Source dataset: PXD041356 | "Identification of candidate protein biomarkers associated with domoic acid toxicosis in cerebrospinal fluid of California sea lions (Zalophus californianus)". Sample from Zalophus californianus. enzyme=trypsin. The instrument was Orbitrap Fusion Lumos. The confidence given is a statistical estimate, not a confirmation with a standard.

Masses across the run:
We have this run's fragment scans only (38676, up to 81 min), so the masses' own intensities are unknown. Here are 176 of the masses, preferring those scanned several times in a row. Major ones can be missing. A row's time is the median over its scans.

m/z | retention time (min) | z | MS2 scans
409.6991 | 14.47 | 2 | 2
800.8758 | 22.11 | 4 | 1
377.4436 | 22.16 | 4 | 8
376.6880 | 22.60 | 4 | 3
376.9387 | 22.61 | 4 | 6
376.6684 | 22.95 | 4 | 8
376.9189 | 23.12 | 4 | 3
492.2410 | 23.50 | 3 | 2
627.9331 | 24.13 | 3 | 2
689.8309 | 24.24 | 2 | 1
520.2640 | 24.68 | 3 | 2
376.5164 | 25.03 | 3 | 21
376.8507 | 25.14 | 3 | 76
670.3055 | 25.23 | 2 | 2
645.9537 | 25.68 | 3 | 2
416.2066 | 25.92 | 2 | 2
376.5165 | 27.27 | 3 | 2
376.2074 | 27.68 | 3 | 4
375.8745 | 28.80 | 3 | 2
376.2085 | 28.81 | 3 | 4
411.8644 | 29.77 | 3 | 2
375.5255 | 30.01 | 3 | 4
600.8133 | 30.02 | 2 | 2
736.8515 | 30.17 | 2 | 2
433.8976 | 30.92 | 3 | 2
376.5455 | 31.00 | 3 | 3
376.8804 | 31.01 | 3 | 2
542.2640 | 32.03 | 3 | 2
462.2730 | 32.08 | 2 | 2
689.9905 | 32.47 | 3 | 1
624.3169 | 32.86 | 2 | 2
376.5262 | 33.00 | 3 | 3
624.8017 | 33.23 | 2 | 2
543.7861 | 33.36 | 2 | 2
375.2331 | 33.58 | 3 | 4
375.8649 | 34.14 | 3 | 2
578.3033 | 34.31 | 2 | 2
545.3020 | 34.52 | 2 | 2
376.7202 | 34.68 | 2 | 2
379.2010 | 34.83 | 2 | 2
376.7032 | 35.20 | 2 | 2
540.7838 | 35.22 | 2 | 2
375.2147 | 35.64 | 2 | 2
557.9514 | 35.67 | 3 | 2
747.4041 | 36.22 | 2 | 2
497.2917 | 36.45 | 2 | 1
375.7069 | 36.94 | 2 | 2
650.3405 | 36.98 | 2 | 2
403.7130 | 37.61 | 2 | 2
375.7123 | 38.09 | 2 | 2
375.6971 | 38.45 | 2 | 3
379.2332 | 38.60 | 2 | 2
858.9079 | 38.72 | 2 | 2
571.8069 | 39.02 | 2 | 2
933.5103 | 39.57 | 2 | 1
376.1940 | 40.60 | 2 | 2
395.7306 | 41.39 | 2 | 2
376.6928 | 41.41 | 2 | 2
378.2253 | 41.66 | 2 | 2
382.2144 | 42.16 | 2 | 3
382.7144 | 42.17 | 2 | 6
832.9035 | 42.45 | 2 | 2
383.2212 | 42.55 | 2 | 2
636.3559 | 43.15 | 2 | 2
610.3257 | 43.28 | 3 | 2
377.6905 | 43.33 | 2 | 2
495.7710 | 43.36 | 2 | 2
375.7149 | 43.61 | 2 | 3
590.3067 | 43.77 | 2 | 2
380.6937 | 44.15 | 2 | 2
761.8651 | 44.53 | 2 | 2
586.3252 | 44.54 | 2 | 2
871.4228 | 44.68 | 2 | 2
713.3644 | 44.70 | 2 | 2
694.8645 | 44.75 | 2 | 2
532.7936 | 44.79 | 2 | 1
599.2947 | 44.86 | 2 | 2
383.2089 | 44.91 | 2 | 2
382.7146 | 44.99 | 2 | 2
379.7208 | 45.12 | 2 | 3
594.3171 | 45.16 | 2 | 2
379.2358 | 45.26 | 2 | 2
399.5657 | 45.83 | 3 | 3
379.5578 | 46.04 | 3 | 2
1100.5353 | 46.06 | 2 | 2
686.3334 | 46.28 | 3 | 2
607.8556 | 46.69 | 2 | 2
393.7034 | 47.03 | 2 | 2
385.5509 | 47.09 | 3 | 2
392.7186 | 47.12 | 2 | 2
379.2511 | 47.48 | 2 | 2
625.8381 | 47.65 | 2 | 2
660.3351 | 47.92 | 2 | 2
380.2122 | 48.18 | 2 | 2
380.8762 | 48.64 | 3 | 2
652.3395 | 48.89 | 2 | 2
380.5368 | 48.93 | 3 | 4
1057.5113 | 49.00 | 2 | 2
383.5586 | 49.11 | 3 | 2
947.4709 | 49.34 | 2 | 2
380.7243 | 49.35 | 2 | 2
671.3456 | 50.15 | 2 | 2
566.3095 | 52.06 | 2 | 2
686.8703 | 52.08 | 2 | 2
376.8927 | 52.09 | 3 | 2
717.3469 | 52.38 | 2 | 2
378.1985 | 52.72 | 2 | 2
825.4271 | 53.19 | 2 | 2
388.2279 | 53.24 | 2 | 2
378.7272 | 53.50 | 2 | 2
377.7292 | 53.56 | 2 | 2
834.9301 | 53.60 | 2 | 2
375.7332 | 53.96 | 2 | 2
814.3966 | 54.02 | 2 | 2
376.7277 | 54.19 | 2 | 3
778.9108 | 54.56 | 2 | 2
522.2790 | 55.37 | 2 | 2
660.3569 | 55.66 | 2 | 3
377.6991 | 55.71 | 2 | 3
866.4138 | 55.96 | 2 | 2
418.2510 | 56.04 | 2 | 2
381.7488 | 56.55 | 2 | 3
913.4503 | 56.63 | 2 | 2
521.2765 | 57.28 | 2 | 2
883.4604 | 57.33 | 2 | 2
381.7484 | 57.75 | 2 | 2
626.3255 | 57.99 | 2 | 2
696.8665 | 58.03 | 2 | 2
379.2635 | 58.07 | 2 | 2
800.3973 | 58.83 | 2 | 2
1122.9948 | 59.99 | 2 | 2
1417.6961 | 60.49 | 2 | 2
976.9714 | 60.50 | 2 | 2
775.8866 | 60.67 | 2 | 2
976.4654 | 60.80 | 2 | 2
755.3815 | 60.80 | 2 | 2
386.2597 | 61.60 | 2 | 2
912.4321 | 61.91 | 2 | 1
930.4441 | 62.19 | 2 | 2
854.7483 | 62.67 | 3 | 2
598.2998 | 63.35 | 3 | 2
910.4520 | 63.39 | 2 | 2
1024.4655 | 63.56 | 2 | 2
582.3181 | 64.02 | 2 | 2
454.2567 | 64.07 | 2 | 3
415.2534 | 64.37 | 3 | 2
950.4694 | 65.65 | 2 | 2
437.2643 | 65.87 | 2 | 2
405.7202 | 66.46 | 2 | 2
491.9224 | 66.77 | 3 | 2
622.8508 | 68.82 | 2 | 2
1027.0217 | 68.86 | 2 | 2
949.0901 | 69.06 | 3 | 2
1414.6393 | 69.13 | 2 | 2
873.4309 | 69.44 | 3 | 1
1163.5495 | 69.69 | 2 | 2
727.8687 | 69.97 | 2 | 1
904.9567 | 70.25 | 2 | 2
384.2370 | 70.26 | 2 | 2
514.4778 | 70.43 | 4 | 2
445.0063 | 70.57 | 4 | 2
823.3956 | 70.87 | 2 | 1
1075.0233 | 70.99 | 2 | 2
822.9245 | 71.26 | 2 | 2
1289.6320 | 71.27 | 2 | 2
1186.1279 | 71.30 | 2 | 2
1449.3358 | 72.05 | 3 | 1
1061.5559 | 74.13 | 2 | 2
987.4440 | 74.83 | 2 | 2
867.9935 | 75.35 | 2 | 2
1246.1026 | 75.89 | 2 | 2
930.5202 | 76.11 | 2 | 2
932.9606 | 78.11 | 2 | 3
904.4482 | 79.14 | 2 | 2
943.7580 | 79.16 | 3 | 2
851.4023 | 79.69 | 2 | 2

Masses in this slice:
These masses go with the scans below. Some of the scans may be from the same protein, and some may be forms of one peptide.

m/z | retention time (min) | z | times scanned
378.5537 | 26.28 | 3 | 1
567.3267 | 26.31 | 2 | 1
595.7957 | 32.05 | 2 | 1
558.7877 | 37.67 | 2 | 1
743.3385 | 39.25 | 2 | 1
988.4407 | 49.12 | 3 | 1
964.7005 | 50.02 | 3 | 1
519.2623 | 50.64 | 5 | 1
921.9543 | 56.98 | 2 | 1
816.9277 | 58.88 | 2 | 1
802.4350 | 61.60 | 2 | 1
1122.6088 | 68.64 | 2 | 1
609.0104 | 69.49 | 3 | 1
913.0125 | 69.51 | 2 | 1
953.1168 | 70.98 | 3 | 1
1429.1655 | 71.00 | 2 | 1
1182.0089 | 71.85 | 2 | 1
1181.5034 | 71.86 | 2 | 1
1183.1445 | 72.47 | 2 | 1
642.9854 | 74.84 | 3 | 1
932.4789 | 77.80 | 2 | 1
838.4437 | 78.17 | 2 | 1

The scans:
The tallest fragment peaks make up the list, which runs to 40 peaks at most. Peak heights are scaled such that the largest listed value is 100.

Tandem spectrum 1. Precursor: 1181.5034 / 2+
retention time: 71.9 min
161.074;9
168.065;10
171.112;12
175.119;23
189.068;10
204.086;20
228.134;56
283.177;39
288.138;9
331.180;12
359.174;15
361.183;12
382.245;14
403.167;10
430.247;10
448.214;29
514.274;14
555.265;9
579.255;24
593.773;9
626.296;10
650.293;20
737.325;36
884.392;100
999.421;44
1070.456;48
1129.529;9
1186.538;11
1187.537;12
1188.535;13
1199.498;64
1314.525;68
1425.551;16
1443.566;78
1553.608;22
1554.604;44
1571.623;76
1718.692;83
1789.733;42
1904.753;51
Possible identities:
1. GLGMVDAFQEDEADFSAMSGER (confidence 99%)
Source protein: Serpin B8 (SERPINB9, A0A6J2DTS8)
Interpreted peaks: 884.392 y8, 1718.692 y15, 1443.566 y13, 1571.623 y14, 1314.525 y12, 1199.498 y11, 228.134 b3, 1904.753 y17, 1070.456 y10, 1554.604 y14-NH3, 999.421 y9, 1789.733 y16, 737.325 y7, 448.214 y4, 579.255 y5, 175.119 y1, 1553.608 y14-H2O, 650.293 y6, 1425.551 y13-H2O, 359.174 b4, 171.112 b2, 361.183 y3, 331.180 a4, 403.167 GMVD internal, 189.068 GM internal, 626.296 b7-H2O, 288.138 GMV internal, 161.074 GM-CO internal

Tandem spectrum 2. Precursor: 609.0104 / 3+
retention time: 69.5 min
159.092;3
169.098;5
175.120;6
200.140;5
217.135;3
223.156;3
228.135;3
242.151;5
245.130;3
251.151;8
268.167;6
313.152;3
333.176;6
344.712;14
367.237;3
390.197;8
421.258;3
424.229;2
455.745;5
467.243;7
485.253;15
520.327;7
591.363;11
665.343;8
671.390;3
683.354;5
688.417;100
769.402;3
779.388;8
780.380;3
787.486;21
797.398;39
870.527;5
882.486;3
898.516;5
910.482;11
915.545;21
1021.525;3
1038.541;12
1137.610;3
Possible identities:
1. HLSFPTNIQVPAVVFR (confidence 99%)
Source protein: Fibulin-1 (FBLN1, A0A6J2D2E0)
Interpreted peaks: 688.417 y6, 797.398 b7, 915.545 y8, 787.486 y7, 485.253 b4, 344.712 y6(2+), 1038.541 b9, 910.482 b8, 591.363 y5, 251.151 b2, 665.343 b6-H2O, 779.388 b7-H2O, 390.197 b7-H2O(2+), 520.327 y4, 467.243 b4-H2O, 175.120 y1, 268.167 VPA internal, 333.176 b6-H2O(2+), 169.098 PA internal, 455.745 b8(2+), 683.354 b6, 200.140 NI-CO internal, 898.516 y8-NH3, 242.151 IQ internal, 671.390 y6-NH3, 367.237 VPAV internal, 421.258 y3, 223.156 a2, 217.135 FP-CO internal, 769.402 a7, 1137.610 b10, 882.486 a8, 313.152 PTN internal, 245.130 FP internal, 228.135 NI internal

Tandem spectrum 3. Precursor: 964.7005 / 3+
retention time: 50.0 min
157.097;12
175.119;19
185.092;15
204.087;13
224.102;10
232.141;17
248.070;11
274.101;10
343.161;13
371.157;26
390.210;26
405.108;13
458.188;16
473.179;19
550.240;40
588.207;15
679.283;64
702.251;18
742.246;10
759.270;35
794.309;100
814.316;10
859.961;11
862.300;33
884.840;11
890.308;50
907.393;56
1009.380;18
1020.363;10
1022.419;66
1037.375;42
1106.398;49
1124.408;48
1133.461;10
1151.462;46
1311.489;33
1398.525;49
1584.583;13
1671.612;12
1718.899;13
Possible identities:
1. DGYHDNGMFSPSGESC[+57.0215]EDIDEC[+57.0215]GTGR (confidence 99%)
Source protein: Protein kinase C-binding protein NELL2 (NELL2, A0A6J2D7Q8)
Interpreted peaks: 794.309 y7, 1022.419 y9, 679.283 y6, 907.393 y8, 890.308 b8, 1106.398 b10-H2O, 1398.525 y12, 1124.408 b10, 1151.462 y10, 1037.375 b9, 550.240 y5, 759.270 b7, 862.300 b16-H2O(2+), 1311.489 y11, 371.157 PSGE internal, 390.210 y4, 473.179 b4, 175.119 y1, 1009.380 a9, 702.251 b6, 232.141 y2, 458.188 PSGES internal, 588.207 b5, 185.092 SP internal, 1584.583 y14, 405.108 C[+57.0215]ED internal, 157.097 SP-CO internal, 1671.612 y15, 884.840 y16(2+), 248.070 SC[+57.0215] internal, 742.246 b7-NH3, 274.101 SGE internal, 1133.461 y10-H2O

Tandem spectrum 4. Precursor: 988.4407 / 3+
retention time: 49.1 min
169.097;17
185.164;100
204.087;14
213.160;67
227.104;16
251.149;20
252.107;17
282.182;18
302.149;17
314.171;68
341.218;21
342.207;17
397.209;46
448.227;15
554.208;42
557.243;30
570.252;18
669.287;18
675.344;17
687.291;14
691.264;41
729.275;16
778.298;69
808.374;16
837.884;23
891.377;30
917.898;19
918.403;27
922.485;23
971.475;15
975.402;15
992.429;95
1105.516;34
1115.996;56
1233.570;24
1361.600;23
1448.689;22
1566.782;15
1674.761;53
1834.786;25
Possible identities:
1. LVESSGC[+57.0215]PALDC[+57.0215]PESQQITLSHSC[+57.0215]C[+57.0215]K (confidence 99%)
Source protein: Protein kinase C-binding protein NELL2 (NELL2, A0A6J2D7Q8)
Interpreted peaks: 185.164 a2, 992.429 y8, 778.298 y6, 213.160 b2, 1115.996 y19(2+), 1674.761 y14, 397.209 PALD internal, 554.208 y4, 691.264 y5, 1105.516 y9, 891.377 y7, 557.243 PALDC[+57.0215] internal, 918.403 y15(2+) isotope, 1834.786 y15, 1233.570 y10, 837.884 y14(2+), 917.898 y15(2+), 282.182 PAL internal, 570.252 PESQQ internal, 169.097 PA internal, 342.207 b3, 227.104 PE internal, 975.402 y16(2+)

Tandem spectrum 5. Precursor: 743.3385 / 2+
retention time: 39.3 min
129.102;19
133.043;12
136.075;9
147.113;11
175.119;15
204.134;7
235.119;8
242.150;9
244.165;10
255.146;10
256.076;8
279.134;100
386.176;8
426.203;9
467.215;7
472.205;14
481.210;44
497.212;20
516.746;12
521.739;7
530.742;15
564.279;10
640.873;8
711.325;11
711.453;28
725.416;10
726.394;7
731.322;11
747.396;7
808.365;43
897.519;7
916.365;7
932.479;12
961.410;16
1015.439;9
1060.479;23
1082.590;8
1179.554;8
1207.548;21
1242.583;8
Possible identities:
1. SGSHQPHTEVFPY (confidence 55%)
Source protein: Protein kinase C-binding protein NELL2 (NELL2, A0A6J2D7Q8), if the peptide is right
Interpreted peaks: 279.134 y2, 481.210 b9(2+), 1060.479 b10, 1207.548 b11, 497.212 b5, 961.410 b9, 530.742 b10(2+), 472.205 b9-H2O(2+), 731.322 b7, 564.279 PHTEV internal, 136.075 Y immonium, 426.203 y3, 1179.554 a11, 235.119 PH internal, 521.739 b10-H2O(2+)

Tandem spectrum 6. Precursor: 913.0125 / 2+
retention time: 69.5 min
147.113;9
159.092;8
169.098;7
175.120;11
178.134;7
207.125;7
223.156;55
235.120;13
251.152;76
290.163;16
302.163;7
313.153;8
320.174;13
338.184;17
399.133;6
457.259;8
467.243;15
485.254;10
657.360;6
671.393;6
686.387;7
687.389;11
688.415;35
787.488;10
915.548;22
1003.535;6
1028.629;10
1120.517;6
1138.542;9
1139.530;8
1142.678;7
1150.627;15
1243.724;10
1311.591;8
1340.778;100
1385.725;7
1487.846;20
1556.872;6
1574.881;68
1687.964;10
Same neutral mass as scan 2, at another charge and at about the same time. Shared peaks include that scan's b2, b4, y1, y6, y7 and y8.
Possible identities:
1. HLSFPTNIQVPAVVFR (confidence 99%)
Source protein: Fibulin-1 (FBLN1, A0A6J2D2E0)
Interpreted peaks: 1340.778 y12, 251.152 b2, 1574.881 y14, 223.156 a2, 688.415 y6, 915.548 y8, 1487.846 y13, 338.184 b3, 467.243 b4-H2O, 320.174 b3-H2O, 175.120 y1, 1243.724 y11, 787.488 y7, 1028.629 y9, 485.254 b4, 1687.964 y15, 457.259 a4, 313.153 PTN internal, 1142.678 y10, 169.098 PA internal, 1556.872 y14-H2O, 671.393 y6-NH3

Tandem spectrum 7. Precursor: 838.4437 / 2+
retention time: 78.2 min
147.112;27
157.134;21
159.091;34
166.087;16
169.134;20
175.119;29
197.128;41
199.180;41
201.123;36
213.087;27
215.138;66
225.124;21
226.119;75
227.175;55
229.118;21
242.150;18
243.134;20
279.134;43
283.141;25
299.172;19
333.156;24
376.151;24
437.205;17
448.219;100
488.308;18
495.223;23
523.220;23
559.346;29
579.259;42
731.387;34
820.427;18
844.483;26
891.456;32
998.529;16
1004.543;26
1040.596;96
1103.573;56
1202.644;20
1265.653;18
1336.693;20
Possible identities:
1. GIMQDVQLLVMPQGF (confidence 65%)
2. ELGLLRSSGC[+57.0215]SRNAR (confidence 10%)
Different peptides fit this precursor.
Source protein: Protein kinase C-binding protein NELL2 (NELL2, A0A6J2D7Q8), if the peptide is right
Interpreted peaks for the leading candidate: 448.219 y4, 579.259 y5, 333.156 y3-H2O, 166.087 y1, 998.529 b9

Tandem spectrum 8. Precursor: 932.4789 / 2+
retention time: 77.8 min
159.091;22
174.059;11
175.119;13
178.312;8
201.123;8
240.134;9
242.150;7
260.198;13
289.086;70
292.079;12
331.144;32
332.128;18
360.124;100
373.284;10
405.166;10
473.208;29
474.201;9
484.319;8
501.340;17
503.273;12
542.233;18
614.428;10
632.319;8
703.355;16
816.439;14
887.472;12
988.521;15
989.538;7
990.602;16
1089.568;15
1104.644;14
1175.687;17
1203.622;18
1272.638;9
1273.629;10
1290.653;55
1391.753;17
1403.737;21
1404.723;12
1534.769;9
Possible identities:
1. [+42.0106]-MDALSEANGTFAIQLLK (confidence 99%)
Source protein: Serpin B8 (SERPINB9, A0A6J2DTS8)
Interpreted peaks: 360.124 b3, 289.086 b2, 473.208 b4, 542.233 b5-H2O, 332.128 a3, 1175.687 y11, 1391.753 y13, 501.340 y4, 990.602 y9, 1104.644 y10, 260.198 y2, 174.059 b1, 373.284 y3, 614.428 y5, 484.319 y4-NH3, 201.123 LS internal, 242.150 IQ internal
Looks chimeric with: AVC[+57.0215]MLSNTTAIAEAWAR, charge 2, m/z 932.96; its peaks: 175.119 y1, 331.144 b3, 503.273 y4, 632.319 y5, 703.355 y6, 816.439 y7, 887.472 y8, 988.521 y9, 1089.568 y10, 1203.622 y11, 1290.653 y12, 1403.737 y13, 1534.769 y14

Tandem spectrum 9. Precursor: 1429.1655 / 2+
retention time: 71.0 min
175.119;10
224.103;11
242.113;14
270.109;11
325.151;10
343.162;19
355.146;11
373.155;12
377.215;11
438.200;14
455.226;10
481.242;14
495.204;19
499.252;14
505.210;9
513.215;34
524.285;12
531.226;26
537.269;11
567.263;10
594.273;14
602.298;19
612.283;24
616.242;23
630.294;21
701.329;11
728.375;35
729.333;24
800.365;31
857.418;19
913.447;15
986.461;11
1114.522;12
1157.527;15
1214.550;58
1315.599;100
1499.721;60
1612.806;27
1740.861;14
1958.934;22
Possible identities:
1. MGPSSAVPGDSMQLAITGGNEEGFFTTR (confidence 99%)
Source protein: Fibulin-1 (FBLN1, A0A6J2D2E0)
Interpreted peaks: 1315.599 y12, 1499.721 y14, 1214.550 y11, 728.375 y6, 513.215 b6-H2O, 1612.806 y15, 531.226 b6, 612.283 b7-H2O, 616.242 PGDSMQ internal, 1958.934 y18, 630.294 b7, 602.298 a7, 343.162 PSSA internal, 857.418 y7, 1157.527 y10, 242.113 GPS internal, 1740.861 y16, 373.155 b4, 1114.522 y21(2+), 524.285 y4, 377.215 y3, 986.461 y8, 224.103 GPS-H2O internal, 355.146 b4-H2O, 270.109 PGD internal, 175.119 y1

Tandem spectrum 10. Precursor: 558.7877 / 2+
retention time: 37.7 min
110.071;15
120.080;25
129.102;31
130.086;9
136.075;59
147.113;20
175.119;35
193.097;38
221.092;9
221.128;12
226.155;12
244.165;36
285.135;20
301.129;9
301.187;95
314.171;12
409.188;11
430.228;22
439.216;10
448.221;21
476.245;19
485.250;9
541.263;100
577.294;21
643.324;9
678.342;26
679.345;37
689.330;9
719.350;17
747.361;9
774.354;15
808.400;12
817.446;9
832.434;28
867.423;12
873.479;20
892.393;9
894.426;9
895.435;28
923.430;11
Possible identities:
1. DQGETIQGLR (confidence 40%)
2. FHLC[+57.0215]SVPTR (confidence 30%)
Different peptides fit this precursor.
Source protein: Translation initiation factor eIF2B subunit alpha (EIF2B1, A0A6J2BLJ1), if the peptide is right
Interpreted peaks for the leading candidate: 175.119 y1, 873.479 y8

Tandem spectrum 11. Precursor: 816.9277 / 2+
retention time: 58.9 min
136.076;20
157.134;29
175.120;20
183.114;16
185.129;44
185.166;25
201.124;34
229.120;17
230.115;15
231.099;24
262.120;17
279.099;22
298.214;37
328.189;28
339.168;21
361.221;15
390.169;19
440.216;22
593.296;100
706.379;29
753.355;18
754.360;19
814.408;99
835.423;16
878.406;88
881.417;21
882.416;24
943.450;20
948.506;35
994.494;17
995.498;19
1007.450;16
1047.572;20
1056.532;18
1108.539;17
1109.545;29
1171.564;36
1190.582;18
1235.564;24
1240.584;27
Possible identities:
1. EVQTQVLELPYEGK (confidence 90%)
Source protein: Serpin B8 (SERPINB9, A0A6J2DTS8)
Interpreted peaks: 593.296 y5, 948.506 y8, 201.124 a2, 706.379 y6, 440.216 b4-H2O, 339.168 b3-H2O, 1047.572 y9, 136.076 Y immonium, 390.169 PYE internal, 229.120 b2, 835.423 y7

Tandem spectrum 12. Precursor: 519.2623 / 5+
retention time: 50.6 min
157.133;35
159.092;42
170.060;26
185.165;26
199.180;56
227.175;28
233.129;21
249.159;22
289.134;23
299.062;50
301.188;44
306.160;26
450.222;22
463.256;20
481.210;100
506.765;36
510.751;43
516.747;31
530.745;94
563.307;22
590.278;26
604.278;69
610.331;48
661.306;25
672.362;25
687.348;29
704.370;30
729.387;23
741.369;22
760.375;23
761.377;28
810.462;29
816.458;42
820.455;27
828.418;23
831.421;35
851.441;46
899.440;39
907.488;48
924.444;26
Possible identities:
1. SGSHQPHTEVFPYILADDKWHK (confidence 90%)
Source protein: Protein kinase C-binding protein NELL2 (NELL2, A0A6J2D7Q8)
Interpreted peaks: 481.210 b9(2+), 530.745 b10(2+), 604.278 b11(2+), 159.092 W immonium, 899.440 y7, 506.765 y8(2+), 450.222 y7(2+), 563.307 y9(2+)

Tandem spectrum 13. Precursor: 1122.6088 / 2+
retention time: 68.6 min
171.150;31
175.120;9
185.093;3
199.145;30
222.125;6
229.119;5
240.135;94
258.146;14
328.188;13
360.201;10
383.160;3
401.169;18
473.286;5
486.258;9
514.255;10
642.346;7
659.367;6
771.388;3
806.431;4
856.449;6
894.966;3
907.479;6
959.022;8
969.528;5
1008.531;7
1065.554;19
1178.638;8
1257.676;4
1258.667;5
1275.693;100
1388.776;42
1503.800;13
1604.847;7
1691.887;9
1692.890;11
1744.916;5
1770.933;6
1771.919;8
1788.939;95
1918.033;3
Possible identities:
1. VVEKPSTDLPLGTTFWLGQR (confidence 99%)
Source protein: Protein kinase C-binding protein NELL2 (NELL2, A0A6J2D7Q8)
Interpreted peaks: 1275.693 y11, 1788.939 y16, 240.135 EK-H2O internal, 1388.776 y12, 171.150 a2, 199.145 b2, 1065.554 y9, 401.169 PSTD internal, 258.146 EK internal, 328.188 b3, 1503.800 y13, 1692.890 y15 isotope, 514.255 PSTDL internal, 360.201 y3, 1691.887 y15, 175.120 y1, 1771.919 b16, 959.022 y17(2+), 1178.638 y10, 642.346 y5-NH3, 1604.847 y14, 1008.531 y8, 856.449 b8, 659.367 y5, 907.479 y7, 1770.933 y16-H2O, 229.119 VE internal, 473.286 y4, 1258.667 y11-NH3, 969.528 b9, 806.431 y6, 1257.676 y11-H2O, 894.966 y16(2+), 185.093 PS internal

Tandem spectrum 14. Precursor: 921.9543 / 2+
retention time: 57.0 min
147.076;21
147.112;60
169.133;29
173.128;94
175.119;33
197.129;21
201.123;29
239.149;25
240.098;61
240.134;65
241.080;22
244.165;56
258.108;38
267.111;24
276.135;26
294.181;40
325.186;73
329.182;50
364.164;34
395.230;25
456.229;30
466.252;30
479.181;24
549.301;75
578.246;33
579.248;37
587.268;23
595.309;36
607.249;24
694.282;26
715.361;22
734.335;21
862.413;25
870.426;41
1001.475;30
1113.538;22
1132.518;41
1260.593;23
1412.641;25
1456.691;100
Possible identities:
1. EQKPVQMMFQEATFK with an M+1 precursor (confidence 99%)
Source protein: Serpin B8 (SERPINB9, A0A6J2DTS8)
Interpreted peaks: 1456.691 y12, 325.186 PVQ internal, 240.098 b2-H2O, 147.112 y1, 870.426 y7, 1132.518 y9, 294.181 y2, 258.108 b2, 595.309 y5, 456.229 PVQM internal, 1001.475 y8, 395.230 y3, 587.268 PVQMM internal, 1260.593 y10, 241.080 b2-NH3, 734.335 PVQMMF internal

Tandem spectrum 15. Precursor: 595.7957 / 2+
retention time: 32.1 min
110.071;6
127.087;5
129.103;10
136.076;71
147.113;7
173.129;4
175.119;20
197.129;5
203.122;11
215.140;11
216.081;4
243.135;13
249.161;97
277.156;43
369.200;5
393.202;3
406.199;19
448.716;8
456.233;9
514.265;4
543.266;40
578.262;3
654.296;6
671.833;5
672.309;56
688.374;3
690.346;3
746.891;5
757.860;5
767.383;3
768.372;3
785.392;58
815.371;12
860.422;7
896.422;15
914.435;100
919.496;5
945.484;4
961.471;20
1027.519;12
Possible identities:
1. YLELESSGHR (confidence 99%)
Source protein: Protein kinase C-binding protein NELL2 (NELL2, A0A6J2D7Q8)
Interpreted peaks: 914.435 y8, 249.161 a2, 136.076 Y immonium, 785.392 y7, 672.309 y6, 277.156 b2, 543.266 y5, 175.119 y1, 406.199 b3, 896.422 y8-H2O, 243.135 LE internal, 1027.519 y9, 215.140 LE-CO internal, 456.233 y4, 448.716 y8-H2O(2+), 110.071 H immonium, 654.296 y6-H2O, 369.200 y3, 514.265 y9(2+), 393.202 y7(2+), 768.372 y7-NH3, 767.383 y7-H2O

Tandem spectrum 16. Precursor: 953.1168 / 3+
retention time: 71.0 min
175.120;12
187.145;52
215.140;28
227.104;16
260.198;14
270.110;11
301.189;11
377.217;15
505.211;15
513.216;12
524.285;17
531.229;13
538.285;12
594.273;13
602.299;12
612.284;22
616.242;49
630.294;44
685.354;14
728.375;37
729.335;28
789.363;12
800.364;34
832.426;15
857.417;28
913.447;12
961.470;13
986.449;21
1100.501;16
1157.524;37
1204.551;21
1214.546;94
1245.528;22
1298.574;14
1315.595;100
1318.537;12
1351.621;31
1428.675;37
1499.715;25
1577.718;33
Same neutral mass as scan 9, at another charge and at about the same time. Recurring here: that scan's y3, y4, y6, y7, y10, y11, y12 and y14.
Possible identities:
1. MGPSSAVPGDSMQLAITGGNEEGFFTTR (confidence 99%)
Source protein: Fibulin-1 (FBLN1, A0A6J2D2E0)
Interpreted peaks: 1315.595 y12, 1214.546 y11, 616.242 PGDSMQ internal, 630.294 b7, 1428.675 y13, 728.375 y6, 1157.524 y10, 857.417 y7, 1499.715 y14, 612.284 b7-H2O, 1245.528 b13, 524.285 y4, 1100.501 y9, 377.217 y3, 1298.574 y12-NH3, 531.229 b6, 602.299 a7, 513.216 b6-H2O, 175.120 y1, 270.110 PGD internal
Looks chimeric with: TLNPEFNEEFFYDIK, charge 2, m/z 953.45; its peaks: 215.140 b2, 260.198 y2, 538.285 y4, 685.354 y5, 832.426 y6, 961.470 y7, 1204.551 y9, 1351.621 y10, 1577.718 y12

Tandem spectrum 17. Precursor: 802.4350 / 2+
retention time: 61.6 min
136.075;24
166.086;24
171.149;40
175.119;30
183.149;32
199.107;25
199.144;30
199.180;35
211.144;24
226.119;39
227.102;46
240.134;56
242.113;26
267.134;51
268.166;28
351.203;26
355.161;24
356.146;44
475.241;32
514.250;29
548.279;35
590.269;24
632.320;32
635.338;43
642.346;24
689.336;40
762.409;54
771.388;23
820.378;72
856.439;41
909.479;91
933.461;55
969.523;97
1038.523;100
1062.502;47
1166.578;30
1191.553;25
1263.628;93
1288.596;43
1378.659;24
Relative to scan 13, the neutral mass is about 640.35 Da lighter. Shared peaks include that scan's b2, b8 and b9. Shifted by that mass: that scan's y6 to 166.086 (y1 here), y7 to 267.134 (y2 here), y11 to 635.338 (y6 here).
Possible identities:
1. VVEKPSTDLPLGTTF (confidence 90%)
Source protein: Protein kinase C-binding protein NELL2 (NELL2, A0A6J2D7Q8)
Interpreted peaks: 969.523 b9, 267.134 y2, 635.338 y6, 856.439 b8, 171.149 a2, 199.144 b2, 166.086 y1

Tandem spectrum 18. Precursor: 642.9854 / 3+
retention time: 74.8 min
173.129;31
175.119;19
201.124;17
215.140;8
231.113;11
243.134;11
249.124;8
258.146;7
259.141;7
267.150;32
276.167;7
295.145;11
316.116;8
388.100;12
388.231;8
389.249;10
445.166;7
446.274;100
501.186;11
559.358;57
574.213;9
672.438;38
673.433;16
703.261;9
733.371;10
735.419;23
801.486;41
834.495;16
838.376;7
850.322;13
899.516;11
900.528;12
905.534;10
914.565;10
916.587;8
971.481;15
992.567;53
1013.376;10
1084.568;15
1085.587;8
Possible identities:
1. EFEGEEEYLEILGITR (confidence 99%)
Source protein: Limbic system-associated membrane protein isoform X1 (LOC113917567, A0A6J2CCY3)
Interpreted peaks: 446.274 y4, 559.358 y5, 801.486 y7, 672.438 y6, 175.119 y1, 850.322 b7, 243.134 LE internal, 914.565 y8, 389.249 y3, 1013.376 b8, 703.261 b6-H2O, 574.213 b5-H2O, 316.116 EGE internal, 215.140 IT internal, 249.124 a2, 259.141 y2-NH3, 276.167 y2

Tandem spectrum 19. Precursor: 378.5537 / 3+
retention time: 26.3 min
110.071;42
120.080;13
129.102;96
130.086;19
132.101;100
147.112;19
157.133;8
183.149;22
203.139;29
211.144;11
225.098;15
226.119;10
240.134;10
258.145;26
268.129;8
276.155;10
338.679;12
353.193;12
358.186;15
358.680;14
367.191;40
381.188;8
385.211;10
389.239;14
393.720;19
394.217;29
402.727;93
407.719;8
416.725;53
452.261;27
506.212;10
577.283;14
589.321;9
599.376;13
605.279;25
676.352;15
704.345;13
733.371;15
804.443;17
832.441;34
Possible identities:
1. KVSHHSGVVAL (confidence 99%)
Source protein: Fibulin-1 (FBLN1, A0A6J2D2E0)
Interpreted peaks: 132.101 y1, 416.725 b8(2+), 110.071 H immonium, 367.191 b7(2+), 832.441 b8, 203.139 y2, 452.261 b4, 804.443 a8, 225.098 SH internal, 676.352 b6, 358.186 b7-H2O(2+), 733.371 b7, 358.680 b7-NH3(2+), 338.679 b6(2+), 211.144 b2-NH3, 589.321 b5, 407.719 b8-H2O(2+), 381.188 HSGV internal

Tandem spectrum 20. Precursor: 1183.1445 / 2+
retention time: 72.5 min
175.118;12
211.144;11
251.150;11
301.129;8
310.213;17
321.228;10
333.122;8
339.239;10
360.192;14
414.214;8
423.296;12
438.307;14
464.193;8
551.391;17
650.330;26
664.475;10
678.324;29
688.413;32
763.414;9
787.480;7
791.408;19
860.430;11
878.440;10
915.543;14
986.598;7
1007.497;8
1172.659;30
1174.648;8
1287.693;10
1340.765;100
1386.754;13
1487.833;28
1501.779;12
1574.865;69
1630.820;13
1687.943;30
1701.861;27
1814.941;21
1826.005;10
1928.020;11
Relative to scan 6, this peptide measures about 540.26 Da heavier. Shared peaks include scan 6's y1, y6, y7, y8, y12, y13, y14 and y15. Moved by the same mass: scan 6's b2 to 791.408 (b6 here), b3 to 878.440 (b7 here).
Possible identities:
1. ITYYHLSFPTNIQVPAVVFR (confidence 90%)
Source protein: Fibulin-1 (FBLN1, A0A6J2D2E0)
Interpreted peaks: 1340.765 y12, 1574.865 y14, 688.413 y6, 1687.943 y15, 678.324 b5, 1487.833 y13, 650.330 a5, 791.408 b6, 915.543 y8, 360.192 b3-H2O, 175.118 y1, 860.430 b7-H2O, 251.150 HL internal, 878.440 b7, 763.414 a6, 1007.497 b8-H2O, 301.129 YH internal, 464.193 YYH internal, 414.214 YHL internal, 787.480 y7

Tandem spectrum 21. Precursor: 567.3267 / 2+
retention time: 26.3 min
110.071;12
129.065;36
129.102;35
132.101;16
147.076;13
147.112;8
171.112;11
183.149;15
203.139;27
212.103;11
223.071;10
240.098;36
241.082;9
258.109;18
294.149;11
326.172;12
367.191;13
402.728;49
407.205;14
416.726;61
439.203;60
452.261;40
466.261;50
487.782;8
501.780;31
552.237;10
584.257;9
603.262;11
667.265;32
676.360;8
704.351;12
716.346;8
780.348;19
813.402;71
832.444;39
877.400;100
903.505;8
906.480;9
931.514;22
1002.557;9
The same neutral mass as scan 19, in a different charge state and at about the same time. Recurring here: scan 19's b4, b6, b7(2+), b8, b8(2+), y1 and y2.
Possible identities:
1. KVSHHSGVVAL (confidence 99%)
Source protein: Fibulin-1 (FBLN1, A0A6J2D2E0)
Interpreted peaks: 416.726 b8(2+), 466.261 b9(2+), 452.261 b4, 832.444 b8, 501.780 b10(2+), 203.139 y2, 931.514 b9, 132.101 y1, 367.191 b7(2+), 110.071 H immonium, 1002.557 b10, 906.480 y9, 716.346 b7-NH3, 676.360 b6

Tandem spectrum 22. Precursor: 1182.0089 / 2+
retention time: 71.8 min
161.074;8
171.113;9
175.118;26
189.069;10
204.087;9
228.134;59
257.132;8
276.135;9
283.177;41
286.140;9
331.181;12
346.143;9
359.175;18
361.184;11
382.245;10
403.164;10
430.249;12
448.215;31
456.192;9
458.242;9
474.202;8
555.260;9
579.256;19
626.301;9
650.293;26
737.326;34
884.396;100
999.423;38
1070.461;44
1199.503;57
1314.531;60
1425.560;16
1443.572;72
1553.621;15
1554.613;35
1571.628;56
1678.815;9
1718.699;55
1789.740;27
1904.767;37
Possible identities:
1. GLGMVDAFQEDEADFSAMSGER with an M+1 precursor (confidence 99%)
Source protein: Serpin B8 (SERPINB9, A0A6J2DTS8)
Interpreted peaks: 884.396 y8, 1443.572 y13, 1314.531 y12, 228.134 b3, 1199.503 y11, 1571.628 y14, 1718.699 y15, 1070.461 y10, 999.423 y9, 1904.767 y17, 1554.613 y14-NH3, 737.326 y7, 448.215 y4, 1789.740 y16, 650.293 y6, 175.118 y1, 579.256 y5, 359.175 b4, 1425.560 y13-H2O, 1553.621 y14-H2O, 430.249 a5, 331.181 a4, 361.184 y3, 189.069 GM internal, 403.164 GMVD internal, 171.113 b2, 555.260 b6-H2O, 626.301 b7-H2O, 286.140 VDA internal, 346.143 MVD internal, 276.135 FQ internal, 458.242 b5, 161.074 GM-CO internal

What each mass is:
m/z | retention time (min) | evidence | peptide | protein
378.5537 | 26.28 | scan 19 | KVSHHSGVVAL | FBLN1
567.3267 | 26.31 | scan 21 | KVSHHSGVVAL | FBLN1
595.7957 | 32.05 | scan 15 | YLELESSGHR | NELL2
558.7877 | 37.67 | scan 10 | DQGETIQGLR (only a guess) | EIF2B1, if the peptide is right
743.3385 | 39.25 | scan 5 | SGSHQPHTEVFPY (uncertain) | NELL2, if the peptide is right
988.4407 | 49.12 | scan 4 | LVESSGC[+57.0215]PALDC[+57.0215]PESQQITLSHSC[+57.0215]C[+57.0215]K | NELL2
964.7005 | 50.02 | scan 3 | DGYHDNGMFSPSGESC[+57.0215]EDIDEC[+57.0215]GTGR | NELL2
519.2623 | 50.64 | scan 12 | SGSHQPHTEVFPYILADDKWHK | NELL2
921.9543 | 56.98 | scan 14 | EQKPVQMMFQEATFK with an M+1 precursor | SERPINB9
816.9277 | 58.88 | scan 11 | EVQTQVLELPYEGK | SERPINB9
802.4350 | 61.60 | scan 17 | VVEKPSTDLPLGTTF | NELL2
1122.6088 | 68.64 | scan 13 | VVEKPSTDLPLGTTFWLGQR | NELL2
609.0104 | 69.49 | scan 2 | HLSFPTNIQVPAVVFR | FBLN1
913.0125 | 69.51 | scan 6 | HLSFPTNIQVPAVVFR | FBLN1
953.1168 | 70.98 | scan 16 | MGPSSAVPGDSMQLAITGGNEEGFFTTR | FBLN1
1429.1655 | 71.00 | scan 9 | MGPSSAVPGDSMQLAITGGNEEGFFTTR | FBLN1
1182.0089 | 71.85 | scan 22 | GLGMVDAFQEDEADFSAMSGER with an M+1 precursor | SERPINB9
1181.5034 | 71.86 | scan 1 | GLGMVDAFQEDEADFSAMSGER | SERPINB9
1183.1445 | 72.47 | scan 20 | ITYYHLSFPTNIQVPAVVFR | FBLN1
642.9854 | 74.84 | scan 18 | EFEGEEEYLEILGITR | Limbic system-associated membrane protein isoform X1 (A0A6J2CCY3)
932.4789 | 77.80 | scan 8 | [+42.0106]-MDALSEANGTFAIQLLK | SERPINB9
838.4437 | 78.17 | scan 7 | GIMQDVQLLVMPQGF (uncertain) | NELL2, if the peptide is right

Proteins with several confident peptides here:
- Scans 1, 8, 11, 14 and 22: 4 peptides of Serpin B8 (SERPINB9, A0A6J2DTS8). These scans cover residues 1-17, 191-205, 211-224 and 286-307 of its 375 residues.
- Scans 2, 6, 9, 16, 19, 20 and 21: 4 peptides of Fibulin-1 (FBLN1, A0A6J2D2E0). These scans cover residues 588-646 of its 685 residues.
- Scans 3, 4, 12, 13, 15 and 17: 6 peptides of Protein kinase C-binding protein NELL2 (NELL2, A0A6J2D7Q8). These scans cover residues 113-122, 131-152, 175-194, 368-393 and 585-610 of its 816 residues. Scans 5 and 7 may belong here too.